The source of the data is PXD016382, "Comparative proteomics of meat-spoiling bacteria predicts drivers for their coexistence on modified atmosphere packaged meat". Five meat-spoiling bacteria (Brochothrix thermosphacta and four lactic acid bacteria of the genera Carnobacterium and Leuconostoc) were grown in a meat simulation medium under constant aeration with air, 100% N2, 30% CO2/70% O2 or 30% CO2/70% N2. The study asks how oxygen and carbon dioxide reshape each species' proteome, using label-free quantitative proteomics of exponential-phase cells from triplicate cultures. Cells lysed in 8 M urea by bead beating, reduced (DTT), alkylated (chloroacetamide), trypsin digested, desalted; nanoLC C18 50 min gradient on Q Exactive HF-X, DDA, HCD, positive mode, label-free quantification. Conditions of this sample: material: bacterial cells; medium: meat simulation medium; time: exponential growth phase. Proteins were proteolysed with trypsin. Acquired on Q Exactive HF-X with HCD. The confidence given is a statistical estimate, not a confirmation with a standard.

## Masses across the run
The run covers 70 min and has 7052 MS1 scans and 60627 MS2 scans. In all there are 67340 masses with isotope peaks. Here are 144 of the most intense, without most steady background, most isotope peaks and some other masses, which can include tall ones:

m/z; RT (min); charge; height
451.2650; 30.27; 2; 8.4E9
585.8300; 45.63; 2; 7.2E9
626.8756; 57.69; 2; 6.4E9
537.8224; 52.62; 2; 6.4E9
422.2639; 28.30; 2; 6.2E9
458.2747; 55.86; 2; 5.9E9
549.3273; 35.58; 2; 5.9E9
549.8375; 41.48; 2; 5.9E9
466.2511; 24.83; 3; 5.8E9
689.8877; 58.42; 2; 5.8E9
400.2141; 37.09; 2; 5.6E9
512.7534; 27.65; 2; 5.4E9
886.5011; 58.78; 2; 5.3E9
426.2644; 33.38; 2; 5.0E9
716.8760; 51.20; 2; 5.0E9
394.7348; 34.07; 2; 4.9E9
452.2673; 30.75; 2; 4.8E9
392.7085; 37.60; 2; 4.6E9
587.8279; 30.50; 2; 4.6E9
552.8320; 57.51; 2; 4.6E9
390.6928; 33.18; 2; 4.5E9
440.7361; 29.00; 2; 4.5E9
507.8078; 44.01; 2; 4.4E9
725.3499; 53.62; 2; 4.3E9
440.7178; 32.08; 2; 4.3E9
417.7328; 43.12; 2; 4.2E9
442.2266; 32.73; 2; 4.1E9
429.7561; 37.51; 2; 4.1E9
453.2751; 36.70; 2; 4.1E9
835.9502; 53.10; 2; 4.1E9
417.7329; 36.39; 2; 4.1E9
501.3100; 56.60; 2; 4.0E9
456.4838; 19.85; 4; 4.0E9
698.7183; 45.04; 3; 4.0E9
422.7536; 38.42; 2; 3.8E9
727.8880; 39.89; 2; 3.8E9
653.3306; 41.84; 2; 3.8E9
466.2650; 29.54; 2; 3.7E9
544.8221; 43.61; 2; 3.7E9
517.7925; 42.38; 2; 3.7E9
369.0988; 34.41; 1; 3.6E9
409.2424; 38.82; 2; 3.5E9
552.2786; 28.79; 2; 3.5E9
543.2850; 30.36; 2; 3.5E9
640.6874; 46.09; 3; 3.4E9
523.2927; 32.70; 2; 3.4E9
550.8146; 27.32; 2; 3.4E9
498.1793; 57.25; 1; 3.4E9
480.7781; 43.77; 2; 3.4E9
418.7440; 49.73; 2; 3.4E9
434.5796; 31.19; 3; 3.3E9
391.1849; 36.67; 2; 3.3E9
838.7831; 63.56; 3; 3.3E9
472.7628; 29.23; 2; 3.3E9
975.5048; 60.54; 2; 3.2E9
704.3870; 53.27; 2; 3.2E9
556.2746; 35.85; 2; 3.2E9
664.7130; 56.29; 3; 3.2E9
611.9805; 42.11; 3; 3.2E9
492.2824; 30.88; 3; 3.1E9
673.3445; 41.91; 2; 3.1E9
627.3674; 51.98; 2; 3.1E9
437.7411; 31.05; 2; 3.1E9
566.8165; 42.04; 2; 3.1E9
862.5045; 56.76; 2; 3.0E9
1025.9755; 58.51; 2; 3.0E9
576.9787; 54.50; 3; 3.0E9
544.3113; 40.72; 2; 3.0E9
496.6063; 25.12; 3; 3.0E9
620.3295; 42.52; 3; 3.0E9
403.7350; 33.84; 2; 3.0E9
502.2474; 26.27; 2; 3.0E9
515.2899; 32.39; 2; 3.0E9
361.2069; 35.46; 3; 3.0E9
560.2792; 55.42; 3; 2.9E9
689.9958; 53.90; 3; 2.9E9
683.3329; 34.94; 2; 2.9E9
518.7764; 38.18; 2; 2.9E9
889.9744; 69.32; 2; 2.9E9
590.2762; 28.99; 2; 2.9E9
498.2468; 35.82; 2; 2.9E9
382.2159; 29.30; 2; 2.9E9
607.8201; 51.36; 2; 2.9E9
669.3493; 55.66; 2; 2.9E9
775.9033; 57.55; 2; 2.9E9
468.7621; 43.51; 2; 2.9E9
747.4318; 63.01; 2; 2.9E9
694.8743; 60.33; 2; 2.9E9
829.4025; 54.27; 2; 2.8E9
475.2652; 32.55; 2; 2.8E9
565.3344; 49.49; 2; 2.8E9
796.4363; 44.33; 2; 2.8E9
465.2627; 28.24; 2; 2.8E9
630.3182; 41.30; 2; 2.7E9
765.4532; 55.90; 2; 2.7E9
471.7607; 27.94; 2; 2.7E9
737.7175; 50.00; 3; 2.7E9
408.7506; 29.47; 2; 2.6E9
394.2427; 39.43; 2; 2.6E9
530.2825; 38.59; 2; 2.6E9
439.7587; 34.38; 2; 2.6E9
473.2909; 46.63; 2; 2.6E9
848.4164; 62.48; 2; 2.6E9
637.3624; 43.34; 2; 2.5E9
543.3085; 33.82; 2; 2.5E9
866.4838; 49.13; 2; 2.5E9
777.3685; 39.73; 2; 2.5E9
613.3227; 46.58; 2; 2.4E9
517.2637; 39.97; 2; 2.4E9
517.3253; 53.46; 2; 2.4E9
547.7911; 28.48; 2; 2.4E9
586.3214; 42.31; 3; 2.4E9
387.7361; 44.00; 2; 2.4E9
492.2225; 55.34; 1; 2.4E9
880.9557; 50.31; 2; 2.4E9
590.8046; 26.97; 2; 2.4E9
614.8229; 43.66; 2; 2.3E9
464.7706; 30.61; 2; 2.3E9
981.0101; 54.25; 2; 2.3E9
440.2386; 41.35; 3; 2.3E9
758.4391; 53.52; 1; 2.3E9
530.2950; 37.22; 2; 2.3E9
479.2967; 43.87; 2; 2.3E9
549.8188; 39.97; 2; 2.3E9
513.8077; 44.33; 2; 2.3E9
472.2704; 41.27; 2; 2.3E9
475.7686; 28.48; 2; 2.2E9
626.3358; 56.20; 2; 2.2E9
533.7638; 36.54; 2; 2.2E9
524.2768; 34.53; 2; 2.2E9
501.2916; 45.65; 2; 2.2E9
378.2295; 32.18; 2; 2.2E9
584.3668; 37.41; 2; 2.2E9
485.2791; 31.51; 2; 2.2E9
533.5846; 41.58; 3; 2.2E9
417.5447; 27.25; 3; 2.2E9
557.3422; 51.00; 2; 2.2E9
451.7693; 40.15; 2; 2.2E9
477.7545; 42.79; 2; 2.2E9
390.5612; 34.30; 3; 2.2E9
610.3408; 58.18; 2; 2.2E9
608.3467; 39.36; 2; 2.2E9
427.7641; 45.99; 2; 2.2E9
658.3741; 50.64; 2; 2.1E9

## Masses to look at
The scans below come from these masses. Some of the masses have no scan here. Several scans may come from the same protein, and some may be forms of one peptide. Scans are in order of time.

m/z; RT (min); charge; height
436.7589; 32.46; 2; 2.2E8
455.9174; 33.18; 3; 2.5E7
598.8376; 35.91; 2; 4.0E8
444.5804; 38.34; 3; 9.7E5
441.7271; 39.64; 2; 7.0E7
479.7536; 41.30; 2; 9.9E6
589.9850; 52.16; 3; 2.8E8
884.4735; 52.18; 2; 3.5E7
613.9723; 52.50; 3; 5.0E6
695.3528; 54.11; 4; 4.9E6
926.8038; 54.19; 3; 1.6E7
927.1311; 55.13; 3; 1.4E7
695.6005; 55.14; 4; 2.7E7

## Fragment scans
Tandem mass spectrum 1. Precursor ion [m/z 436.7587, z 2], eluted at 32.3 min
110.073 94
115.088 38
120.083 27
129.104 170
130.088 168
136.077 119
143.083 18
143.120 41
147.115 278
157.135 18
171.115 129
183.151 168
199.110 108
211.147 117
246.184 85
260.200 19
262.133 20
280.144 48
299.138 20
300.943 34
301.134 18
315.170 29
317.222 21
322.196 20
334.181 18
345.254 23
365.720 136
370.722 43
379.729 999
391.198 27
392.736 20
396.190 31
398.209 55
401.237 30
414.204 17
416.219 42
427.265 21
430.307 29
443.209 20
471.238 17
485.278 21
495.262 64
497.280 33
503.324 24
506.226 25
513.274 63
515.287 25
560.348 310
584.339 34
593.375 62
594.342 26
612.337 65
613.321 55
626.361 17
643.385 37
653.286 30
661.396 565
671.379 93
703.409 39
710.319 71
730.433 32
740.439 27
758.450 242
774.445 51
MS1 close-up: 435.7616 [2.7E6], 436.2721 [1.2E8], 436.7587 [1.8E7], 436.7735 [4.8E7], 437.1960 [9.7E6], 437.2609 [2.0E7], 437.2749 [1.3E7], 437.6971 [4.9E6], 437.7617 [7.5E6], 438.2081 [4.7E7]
Fragment assignments:
mz,ion
147.115,y1
129.104,y1-H2O
130.088,y1-NH3
365.720,y6²⁺
136.077,Imm-Y
110.073,Imm-H
593.375,y5
613.321,b6
280.144,b3
115.088,a2
730.433,y6
401.237,y7²⁺
430.307,y4
317.222,y3
262.133,b3-H2O
443.209,b4
260.200,y2
143.083,b2
334.181,internal-YLG
471.238,internal-HYLG
Putative peptide: AAHYLGIK, very high, 99%
Protein: Gluconokinase (gntK, A0AB35G0H5)

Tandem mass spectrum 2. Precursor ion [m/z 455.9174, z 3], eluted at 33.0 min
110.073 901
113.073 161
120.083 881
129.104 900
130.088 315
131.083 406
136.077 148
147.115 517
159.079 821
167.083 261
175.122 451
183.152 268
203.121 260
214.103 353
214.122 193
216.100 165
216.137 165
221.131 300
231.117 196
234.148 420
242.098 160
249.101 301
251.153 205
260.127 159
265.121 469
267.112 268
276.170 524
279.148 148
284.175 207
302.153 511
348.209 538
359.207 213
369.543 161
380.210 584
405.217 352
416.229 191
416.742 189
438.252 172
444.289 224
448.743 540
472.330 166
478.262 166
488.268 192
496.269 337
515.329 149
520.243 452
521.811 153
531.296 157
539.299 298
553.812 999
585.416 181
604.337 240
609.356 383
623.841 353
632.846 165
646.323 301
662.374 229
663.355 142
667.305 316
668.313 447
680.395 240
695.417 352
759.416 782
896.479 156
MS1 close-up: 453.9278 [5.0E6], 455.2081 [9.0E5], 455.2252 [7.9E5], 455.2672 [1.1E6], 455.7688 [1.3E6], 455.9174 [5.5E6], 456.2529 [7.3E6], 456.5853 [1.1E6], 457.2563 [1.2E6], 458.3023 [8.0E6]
Fragment assignments:
mz,ion
553.812,y10²⁺
110.073,Imm-H
129.104,y1-H2O
159.079,b2
759.416,y7
380.210,y7²⁺
448.743,y8²⁺
348.209,internal-PIH
147.115,y1
234.148,y2
131.083,a2
623.841,y12-H2O²⁺
695.417,y7-CH4SO
130.088,y1-NH3
604.337,y11²⁺
444.289,y4
416.742,y8-CH4SO²⁺
216.137,y2-H2O
632.846,y12²⁺
369.543,y10³⁺
260.127,b3
896.479,y8
521.811,y10-CH4SO²⁺
515.329,y5
Putative peptide: TGTPIHPM[+15.9949]APLSK, high, 95%
Protein: Gluconokinase (gntK, A0AB35G0H5)

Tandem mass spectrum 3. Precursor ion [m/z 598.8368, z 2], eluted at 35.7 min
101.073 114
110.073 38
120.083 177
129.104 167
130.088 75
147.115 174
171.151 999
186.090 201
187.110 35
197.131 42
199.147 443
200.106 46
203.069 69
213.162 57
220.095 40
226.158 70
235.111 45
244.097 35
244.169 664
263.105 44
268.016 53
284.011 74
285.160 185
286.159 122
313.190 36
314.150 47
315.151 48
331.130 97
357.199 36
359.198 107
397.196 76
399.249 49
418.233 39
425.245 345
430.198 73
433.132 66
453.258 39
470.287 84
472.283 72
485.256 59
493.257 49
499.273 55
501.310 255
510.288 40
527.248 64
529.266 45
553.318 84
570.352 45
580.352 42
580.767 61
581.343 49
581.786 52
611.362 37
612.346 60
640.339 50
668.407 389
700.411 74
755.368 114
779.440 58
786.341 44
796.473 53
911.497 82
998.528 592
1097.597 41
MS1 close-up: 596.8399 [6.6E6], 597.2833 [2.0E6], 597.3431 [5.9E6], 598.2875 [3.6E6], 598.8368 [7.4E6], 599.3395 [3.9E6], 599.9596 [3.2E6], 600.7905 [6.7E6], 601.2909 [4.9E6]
Fragment assignments:
mz,ion
171.151,a2
244.169,y2
998.528,y9
199.147,b2
668.407,y6
425.245,internal-PVID
147.115,y1
129.104,y1-H2O
101.073,Imm-Q
359.198,y3
331.130,internal-SDQ
911.497,y8
130.088,y1-NH3
430.198,internal-VSDQ
472.283,y4
226.158,y2-H2O
203.069,internal-SD
779.440,y7-NH3
213.162,internal-VI
796.473,y7
529.266,b5
197.131,internal-PV
1097.597,y10
244.097,internal-DQ
187.110,internal-VS
Putative peptide: VVSDQPVIDPK, very high, 99%
Protein: Gluconokinase (gntK, A0AB35G0H5)

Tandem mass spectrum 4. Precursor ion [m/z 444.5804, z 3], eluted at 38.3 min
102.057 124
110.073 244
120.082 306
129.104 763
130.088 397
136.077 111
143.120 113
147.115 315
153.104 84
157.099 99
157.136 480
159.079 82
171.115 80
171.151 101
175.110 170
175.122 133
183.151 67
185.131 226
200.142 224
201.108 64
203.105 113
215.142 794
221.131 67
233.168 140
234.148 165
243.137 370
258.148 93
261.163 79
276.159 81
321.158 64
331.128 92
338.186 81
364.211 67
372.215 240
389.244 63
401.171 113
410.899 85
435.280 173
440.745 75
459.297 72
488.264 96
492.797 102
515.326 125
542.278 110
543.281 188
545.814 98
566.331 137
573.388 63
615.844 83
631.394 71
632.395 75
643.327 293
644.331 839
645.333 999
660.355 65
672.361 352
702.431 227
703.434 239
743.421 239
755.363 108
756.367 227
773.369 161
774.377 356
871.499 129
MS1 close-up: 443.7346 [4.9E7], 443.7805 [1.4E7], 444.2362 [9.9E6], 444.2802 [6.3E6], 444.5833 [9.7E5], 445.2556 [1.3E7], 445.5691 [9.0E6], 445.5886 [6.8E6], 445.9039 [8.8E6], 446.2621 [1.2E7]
Against scan 2, this peptide measures about 34.01 Da lighter. Recurring here: scan 2's b2, y1, y2 and y5. Shifted by that mass, divided by the ion's charge: that scan's y12²⁺ to 615.844.
Fragment assignments:
mz,ion
129.104,y1-H2O
130.088,y1-NH3
147.115,y1
110.073,Imm-H
372.215,y7²⁺
743.421,y7
234.148,y2
515.326,y5
545.814,y10²⁺
410.899,y12³⁺
615.844,y12²⁺
159.079,b2
440.745,y8²⁺
364.211,y10³⁺
321.158,b4-H2O
Putative peptide: TGT[-18.0106]PIHPMAPLSK, high, 90%
Protein: Gluconokinase (gntK, A0AB35G0H5)

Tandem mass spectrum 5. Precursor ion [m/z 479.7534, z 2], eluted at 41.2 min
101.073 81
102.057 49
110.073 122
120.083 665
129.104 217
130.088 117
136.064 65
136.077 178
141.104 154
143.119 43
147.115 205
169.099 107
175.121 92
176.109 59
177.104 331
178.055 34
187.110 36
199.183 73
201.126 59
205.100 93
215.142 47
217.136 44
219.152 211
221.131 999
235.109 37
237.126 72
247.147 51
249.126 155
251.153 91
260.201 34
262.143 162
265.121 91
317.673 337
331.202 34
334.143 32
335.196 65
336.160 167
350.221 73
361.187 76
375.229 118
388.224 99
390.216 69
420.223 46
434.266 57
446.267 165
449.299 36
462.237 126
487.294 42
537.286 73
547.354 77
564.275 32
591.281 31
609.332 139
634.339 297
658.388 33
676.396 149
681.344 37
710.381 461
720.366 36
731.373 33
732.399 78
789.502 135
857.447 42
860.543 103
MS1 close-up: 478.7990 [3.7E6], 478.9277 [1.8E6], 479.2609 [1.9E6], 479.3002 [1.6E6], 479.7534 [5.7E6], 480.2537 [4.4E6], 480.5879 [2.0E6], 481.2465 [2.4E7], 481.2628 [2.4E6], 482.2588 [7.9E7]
Fragment assignments:
mz,ion
221.131,a2
120.083,Imm-F
710.381,y6
129.104,y1-H2O
147.115,y1
136.077,Imm-Y
336.160,internal-TYA
446.267,y4
262.143,y2
249.126,b2
609.332,y5
375.229,y3
130.088,y1-NH3
265.121,internal-TY
237.126,internal-TY-CO
420.223,y7-H2O²⁺
857.447,y7
235.109,internal-YA
Putative peptide: TFTYALDK, very high, 99%
Protein: Gluconokinase (gntK, A0AB35G0H5)

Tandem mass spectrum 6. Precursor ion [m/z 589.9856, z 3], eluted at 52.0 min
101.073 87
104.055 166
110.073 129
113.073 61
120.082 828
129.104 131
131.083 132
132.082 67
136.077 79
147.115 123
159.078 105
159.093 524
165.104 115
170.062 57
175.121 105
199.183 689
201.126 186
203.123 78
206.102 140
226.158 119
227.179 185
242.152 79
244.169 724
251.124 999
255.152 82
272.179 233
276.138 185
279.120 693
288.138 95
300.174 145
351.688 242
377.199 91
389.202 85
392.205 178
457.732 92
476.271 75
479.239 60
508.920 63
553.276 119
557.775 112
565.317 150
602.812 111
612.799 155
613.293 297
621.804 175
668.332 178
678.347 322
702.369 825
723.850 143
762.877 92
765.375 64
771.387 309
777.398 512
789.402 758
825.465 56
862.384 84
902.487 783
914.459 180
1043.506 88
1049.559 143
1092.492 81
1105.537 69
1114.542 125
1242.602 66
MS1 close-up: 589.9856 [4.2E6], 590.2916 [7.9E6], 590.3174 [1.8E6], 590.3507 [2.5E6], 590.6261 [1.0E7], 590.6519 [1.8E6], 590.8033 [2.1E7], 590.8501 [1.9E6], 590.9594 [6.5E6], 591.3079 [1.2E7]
Fragment assignments:
mz,ion
199.183,a2
159.093,Imm-W
777.398,y6
678.347,y11²⁺
771.387,y12²⁺
613.293,y10-NH3²⁺
227.179,b2
914.459,y7
621.804,y10²⁺
612.799,y10-H2O²⁺
565.317,y4
110.073,Imm-H
1114.542,y9
557.775,y9²⁺
175.121,y1
457.732,y7²⁺
762.877,y12-NH3²⁺
1043.506,y8
101.073,Imm-Q
389.202,y6²⁺
136.077,Imm-Y
1242.602,y10
Putative peptide: LLWLQAEHPDIYNR, low, 50%; else ILWLQAEHPDIYNR, low, 50%
Protein: Gluconokinase (gntK, A0AB35G0H5)
Likely also present: MFLSPEVAMR (2+, m/z 590.80): b2 279.120, y3 377.199, b3 392.205, y4 476.271, b4 479.239, y6 702.369, y7 789.402, y8 902.487, y9 1049.559

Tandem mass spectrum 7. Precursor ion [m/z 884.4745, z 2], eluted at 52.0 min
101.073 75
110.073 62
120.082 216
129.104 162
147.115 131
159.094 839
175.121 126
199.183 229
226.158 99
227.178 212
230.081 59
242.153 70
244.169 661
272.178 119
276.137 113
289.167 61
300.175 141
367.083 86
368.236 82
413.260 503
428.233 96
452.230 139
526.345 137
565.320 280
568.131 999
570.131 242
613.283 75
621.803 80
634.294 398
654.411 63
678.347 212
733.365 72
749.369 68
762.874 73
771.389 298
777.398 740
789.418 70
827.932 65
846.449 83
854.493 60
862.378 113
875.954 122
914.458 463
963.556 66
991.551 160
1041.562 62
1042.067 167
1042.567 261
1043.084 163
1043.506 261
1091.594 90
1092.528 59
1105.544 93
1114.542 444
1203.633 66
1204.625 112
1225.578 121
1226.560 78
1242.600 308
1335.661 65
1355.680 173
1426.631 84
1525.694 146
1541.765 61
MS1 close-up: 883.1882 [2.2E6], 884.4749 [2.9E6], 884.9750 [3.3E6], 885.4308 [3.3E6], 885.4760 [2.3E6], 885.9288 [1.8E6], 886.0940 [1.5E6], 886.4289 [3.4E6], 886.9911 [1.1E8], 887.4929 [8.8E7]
Fragment assignments:
mz,ion
159.094,Imm-W
777.398,y6
413.260,b3
914.458,y7
1114.542,y9
1242.600,y10
771.389,y12²⁺
565.320,y4
1043.506,y8
199.183,a2
678.347,y11²⁺
227.178,b2
1355.680,y11
991.551,b8
300.175,internal-LW
452.230,y3
526.345,b4
175.121,y1
875.954,precursor-NH3²⁺
1225.578,y10-NH3
272.178,internal-LW-CO
428.233,internal-WLQ
621.803,y10²⁺
101.073,Imm-Q
762.874,y12-NH3²⁺
242.153,internal-LQ
1203.633,b10
963.556,a8
827.932,y13²⁺
654.411,b5
110.073,Imm-H
289.167,y2
1541.765,y12
854.493,b7
Putative peptide: LLWLQAEHPDIYNR, low, 50%; else ILWLQAEHPDIYNR, low, 50%
Protein: Gluconokinase (gntK, A0AB35G0H5)
Likely also present: GTFQMVFDHYEAVPK (2+, m/z 884.93): y1 147.115, y2 244.169, y9 1105.544, y11 1335.661, b12 1426.631, b13 1525.694

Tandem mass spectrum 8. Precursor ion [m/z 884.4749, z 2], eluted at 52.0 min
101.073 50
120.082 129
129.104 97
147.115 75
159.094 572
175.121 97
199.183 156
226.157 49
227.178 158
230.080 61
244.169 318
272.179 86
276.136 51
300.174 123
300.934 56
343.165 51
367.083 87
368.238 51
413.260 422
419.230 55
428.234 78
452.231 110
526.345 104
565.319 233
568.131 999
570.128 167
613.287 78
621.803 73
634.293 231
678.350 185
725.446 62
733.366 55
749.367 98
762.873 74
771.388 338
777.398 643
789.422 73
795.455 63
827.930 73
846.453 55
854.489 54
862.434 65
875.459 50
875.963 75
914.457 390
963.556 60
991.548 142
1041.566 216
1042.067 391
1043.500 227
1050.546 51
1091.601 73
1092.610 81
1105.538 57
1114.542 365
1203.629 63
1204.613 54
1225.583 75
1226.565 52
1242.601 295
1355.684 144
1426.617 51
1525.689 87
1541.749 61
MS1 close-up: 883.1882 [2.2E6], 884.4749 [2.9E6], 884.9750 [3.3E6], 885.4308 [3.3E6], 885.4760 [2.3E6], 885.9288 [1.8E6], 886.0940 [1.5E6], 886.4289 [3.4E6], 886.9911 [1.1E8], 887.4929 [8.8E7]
Fragment assignments:
mz,ion
777.398,y6
159.094,Imm-W
413.260,b3
914.457,y7
1114.542,y9
771.388,y12²⁺
1242.601,y10
565.319,y4
1043.500,y8
678.350,y11²⁺
227.178,b2
199.183,a2
1355.684,y11
991.548,b8
300.174,internal-LW
452.231,y3
526.345,b4
175.121,y1
272.179,internal-LW-CO
613.287,y10-NH3²⁺
428.234,internal-WLQ
875.963,precursor-NH3²⁺
1225.583,y10-NH3
762.873,y12-NH3²⁺
621.803,y10²⁺
827.930,y13²⁺
1203.629,b10
725.446,b6
963.556,a8
854.489,b7
101.073,Imm-Q
875.459,precursor-H2O²⁺
Putative peptide: LLWLQAEHPDIYNR, low, 50%; else ILWLQAEHPDIYNR, low, 50%
Protein: Gluconokinase (gntK, A0AB35G0H5)
Likely also present: GTFQMVFDHYEAVPK (2+, m/z 884.93): y1 147.115, y2 244.169, y9 1105.538, y10 1204.613, b12 1426.617, b13 1525.689

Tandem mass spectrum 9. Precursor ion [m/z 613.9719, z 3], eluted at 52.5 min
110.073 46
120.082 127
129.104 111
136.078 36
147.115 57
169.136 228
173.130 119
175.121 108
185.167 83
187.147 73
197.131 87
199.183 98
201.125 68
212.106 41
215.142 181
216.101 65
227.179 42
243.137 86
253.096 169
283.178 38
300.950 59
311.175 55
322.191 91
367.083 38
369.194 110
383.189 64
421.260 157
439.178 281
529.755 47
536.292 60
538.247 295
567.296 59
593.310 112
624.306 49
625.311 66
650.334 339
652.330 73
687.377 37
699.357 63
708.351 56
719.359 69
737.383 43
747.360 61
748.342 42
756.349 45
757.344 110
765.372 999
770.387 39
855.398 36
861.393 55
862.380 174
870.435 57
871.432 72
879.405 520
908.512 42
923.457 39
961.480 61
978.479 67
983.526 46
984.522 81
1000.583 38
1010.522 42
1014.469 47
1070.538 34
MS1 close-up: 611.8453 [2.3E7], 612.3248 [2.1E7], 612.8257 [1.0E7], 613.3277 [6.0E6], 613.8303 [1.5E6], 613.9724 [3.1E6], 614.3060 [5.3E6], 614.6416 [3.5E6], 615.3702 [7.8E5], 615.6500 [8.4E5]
Fragment assignments:
mz,ion
765.372,b7
879.405,y8
650.334,y6
538.247,b4
439.178,b3
169.136,internal-PV-CO
862.380,y8-NH3
253.096,b2
421.260,y3
120.082,Imm-F
593.310,y5
175.121,y1
322.191,y2
197.131,internal-PV
978.479,y9
383.189,b7²⁺
747.360,b7-H2O
536.292,y4
708.351,b6
311.175,internal-GGPV
861.393,y8-H2O
624.306,b12²⁺
529.755,b10-H2O²⁺
110.073,Imm-H
737.383,a7
212.106,internal-GGP
Putative peptide: DHWVIGGPVN[+0.9840]NGGDVFR, high, 85%; else DHWVIGGPVNN[+0.9840]GGDVFR, very low, 15%
Protein: Gluconokinase (gntK, A0AB35G0H5)

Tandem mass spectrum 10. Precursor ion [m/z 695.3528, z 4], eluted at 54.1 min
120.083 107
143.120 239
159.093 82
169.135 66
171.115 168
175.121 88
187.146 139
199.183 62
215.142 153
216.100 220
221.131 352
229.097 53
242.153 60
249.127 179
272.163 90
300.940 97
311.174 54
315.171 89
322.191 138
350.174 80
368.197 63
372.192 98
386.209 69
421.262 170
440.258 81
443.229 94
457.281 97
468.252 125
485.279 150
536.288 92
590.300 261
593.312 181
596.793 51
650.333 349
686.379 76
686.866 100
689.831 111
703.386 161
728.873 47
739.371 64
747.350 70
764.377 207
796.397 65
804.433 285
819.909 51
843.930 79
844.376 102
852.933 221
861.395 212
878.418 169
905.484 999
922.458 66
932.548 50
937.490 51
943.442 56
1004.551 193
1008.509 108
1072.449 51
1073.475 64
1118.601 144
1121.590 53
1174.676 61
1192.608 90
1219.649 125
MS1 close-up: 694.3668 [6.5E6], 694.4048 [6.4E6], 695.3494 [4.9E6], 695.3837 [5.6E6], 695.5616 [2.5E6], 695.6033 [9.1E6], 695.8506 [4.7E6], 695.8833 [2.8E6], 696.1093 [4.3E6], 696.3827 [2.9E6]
Relative to scan 9, the neutral mass is about 938.49 Da heavier. Recurring here: that scan's y1, y2, y3, y4, y5 and y6.
Fragment assignments:
mz,ion
221.131,a2
650.333,y6
852.933,b15²⁺
861.395,y8-NH3
764.377,y7
593.312,y5
249.127,b2
421.262,y3
878.418,y8
322.191,y2
689.831,b11²⁺
120.083,Imm-F
536.288,y4
175.121,y1
159.093,Imm-W
350.174,b3
843.930,b15-H2O²⁺
747.350,y7-NH3
739.371,b12²⁺
368.197,internal-GPVN
311.174,internal-PVN
229.097,internal-NGG
596.793,b10²⁺
Putative peptide: TFTYALDKDHWVIGGPVNNGGDVFR, very high, 99%
Protein: Gluconokinase (gntK, A0AB35G0H5)

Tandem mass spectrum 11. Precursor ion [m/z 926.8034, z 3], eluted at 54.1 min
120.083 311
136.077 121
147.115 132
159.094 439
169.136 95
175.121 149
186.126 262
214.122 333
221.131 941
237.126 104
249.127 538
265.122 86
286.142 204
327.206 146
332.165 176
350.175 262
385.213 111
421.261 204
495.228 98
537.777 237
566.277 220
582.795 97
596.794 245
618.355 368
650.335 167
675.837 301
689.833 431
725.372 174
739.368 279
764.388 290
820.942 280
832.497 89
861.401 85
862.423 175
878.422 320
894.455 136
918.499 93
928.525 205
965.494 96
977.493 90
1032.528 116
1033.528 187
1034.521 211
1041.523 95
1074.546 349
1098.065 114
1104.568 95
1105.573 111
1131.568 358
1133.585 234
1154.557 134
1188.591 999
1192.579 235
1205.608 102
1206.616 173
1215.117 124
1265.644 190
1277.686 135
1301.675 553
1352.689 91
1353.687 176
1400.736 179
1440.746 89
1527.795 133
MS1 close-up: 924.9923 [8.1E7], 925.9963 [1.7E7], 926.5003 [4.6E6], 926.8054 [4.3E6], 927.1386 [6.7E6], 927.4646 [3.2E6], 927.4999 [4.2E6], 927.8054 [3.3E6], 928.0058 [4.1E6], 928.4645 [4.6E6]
The same neutral mass as scan 10, in a different charge state and at about the same time. Recurring here: scan 10's b3, b10²⁺, b11²⁺, b12²⁺, y1, y3, y6 and y8.
Fragment assignments:
mz,ion
1188.591,y12
221.131,a2
1301.675,y13
249.127,b2
159.094,Imm-W
689.833,b11²⁺
1131.568,y11
1074.546,y10
214.122,internal-VN
878.422,y8
120.083,Imm-F
739.368,b12²⁺
350.175,b3
186.126,internal-VN-CO
596.794,b10²⁺
537.777,y10²⁺
1192.579,b10
1133.585,y21²⁺
421.261,y3
1265.644,y23²⁺
1400.736,y14
332.165,b3-H2O
1206.616,y22-NH3²⁺
650.335,y6
175.121,y1
327.206,internal-VIGG
1215.117,y22²⁺
136.077,Imm-Y
1032.528,y19-H2O²⁺
1098.065,y20²⁺
237.126,internal-TY-CO
495.228,b4-H2O
1041.523,y19²⁺
977.493,y9
265.122,internal-TY
861.401,y8-NH3
Putative peptide: TFTYALDKDHWVIGGPVNNGGDVFR, very high, 99%
Protein: Gluconokinase (gntK, A0AB35G0H5)

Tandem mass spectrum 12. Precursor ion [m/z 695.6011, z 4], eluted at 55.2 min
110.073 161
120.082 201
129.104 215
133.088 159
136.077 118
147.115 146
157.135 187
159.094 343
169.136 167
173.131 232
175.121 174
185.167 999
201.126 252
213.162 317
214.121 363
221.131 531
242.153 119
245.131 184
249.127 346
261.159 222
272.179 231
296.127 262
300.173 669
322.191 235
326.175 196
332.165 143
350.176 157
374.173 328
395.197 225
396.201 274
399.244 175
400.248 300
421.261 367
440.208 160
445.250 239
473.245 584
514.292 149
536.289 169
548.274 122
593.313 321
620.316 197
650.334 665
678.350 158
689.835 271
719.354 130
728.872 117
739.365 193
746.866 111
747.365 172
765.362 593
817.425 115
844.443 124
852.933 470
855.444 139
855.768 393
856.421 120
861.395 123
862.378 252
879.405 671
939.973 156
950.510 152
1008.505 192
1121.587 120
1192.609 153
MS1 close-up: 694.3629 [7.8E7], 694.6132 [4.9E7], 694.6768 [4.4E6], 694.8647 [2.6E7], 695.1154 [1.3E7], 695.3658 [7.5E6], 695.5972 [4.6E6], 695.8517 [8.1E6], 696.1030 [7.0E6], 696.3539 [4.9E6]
Compared with scan 11, this peptide measures about 0.99 Da heavier. Recurring here: scan 11's b2, b3, b11²⁺, b12²⁺, y1, y3 and y6. Shifted by that mass: scan 11's y8 to 879.405.
Fragment assignments:
mz,ion
185.167,internal-VI-CO
879.405,y8
650.334,y6
765.362,y7
221.131,a2
852.933,b15²⁺
421.261,y3
214.121,internal-VN
249.127,b2
159.094,Imm-W
593.313,y5
213.162,internal-VI
689.835,b11²⁺
862.378,y8-NH3
322.191,y2
120.082,Imm-F
739.365,b12²⁺
399.244,internal-WVI
175.121,y1
536.289,y4
110.073,Imm-H
440.208,y8²⁺
350.176,b3
332.165,b3-H2O
861.395,y8-H2O
136.077,Imm-Y
Putative peptide: TFTYALDKDHWVIGGPVNN[+0.9840]GGDVFR, very high, 99%
Protein: Gluconokinase (gntK, A0AB35G0H5)

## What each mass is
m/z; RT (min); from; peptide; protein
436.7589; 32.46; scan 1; AAHYLGIK; gntK
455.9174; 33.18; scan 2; TGTPIHPM[+15.9949]APLSK; gntK
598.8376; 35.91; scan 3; VVSDQPVIDPK; gntK
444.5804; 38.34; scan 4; TGT[-18.0106]PIHPMAPLSK; gntK
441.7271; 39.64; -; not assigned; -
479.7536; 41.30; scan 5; TFTYALDK; gntK
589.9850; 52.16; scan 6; LLWLQAEHPDIYNR (I or L uncertain); gntK
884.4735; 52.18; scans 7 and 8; LLWLQAEHPDIYNR (I or L uncertain); gntK
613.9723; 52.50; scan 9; DHWVIGGPVN[+0.9840]NGGDVFR (site uncertain); gntK
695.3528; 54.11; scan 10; TFTYALDKDHWVIGGPVNNGGDVFR; gntK
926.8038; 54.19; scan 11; TFTYALDKDHWVIGGPVNNGGDVFR; gntK
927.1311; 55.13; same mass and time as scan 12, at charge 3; TFTYALDKDHWVIGGPVNN[+0.9840]GGDVFR; gntK
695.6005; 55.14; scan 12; TFTYALDKDHWVIGGPVNN[+0.9840]GGDVFR; gntK

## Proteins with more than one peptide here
- Scans 1, 2, 3, 4, 5, 6, 7, 8, 9, 10, 11 and 12: 7 peptides of Gluconokinase (gntK, A0AB35G0H5). These scans cover residues 126-160, 269-279 and 282-306 of its 512 residues.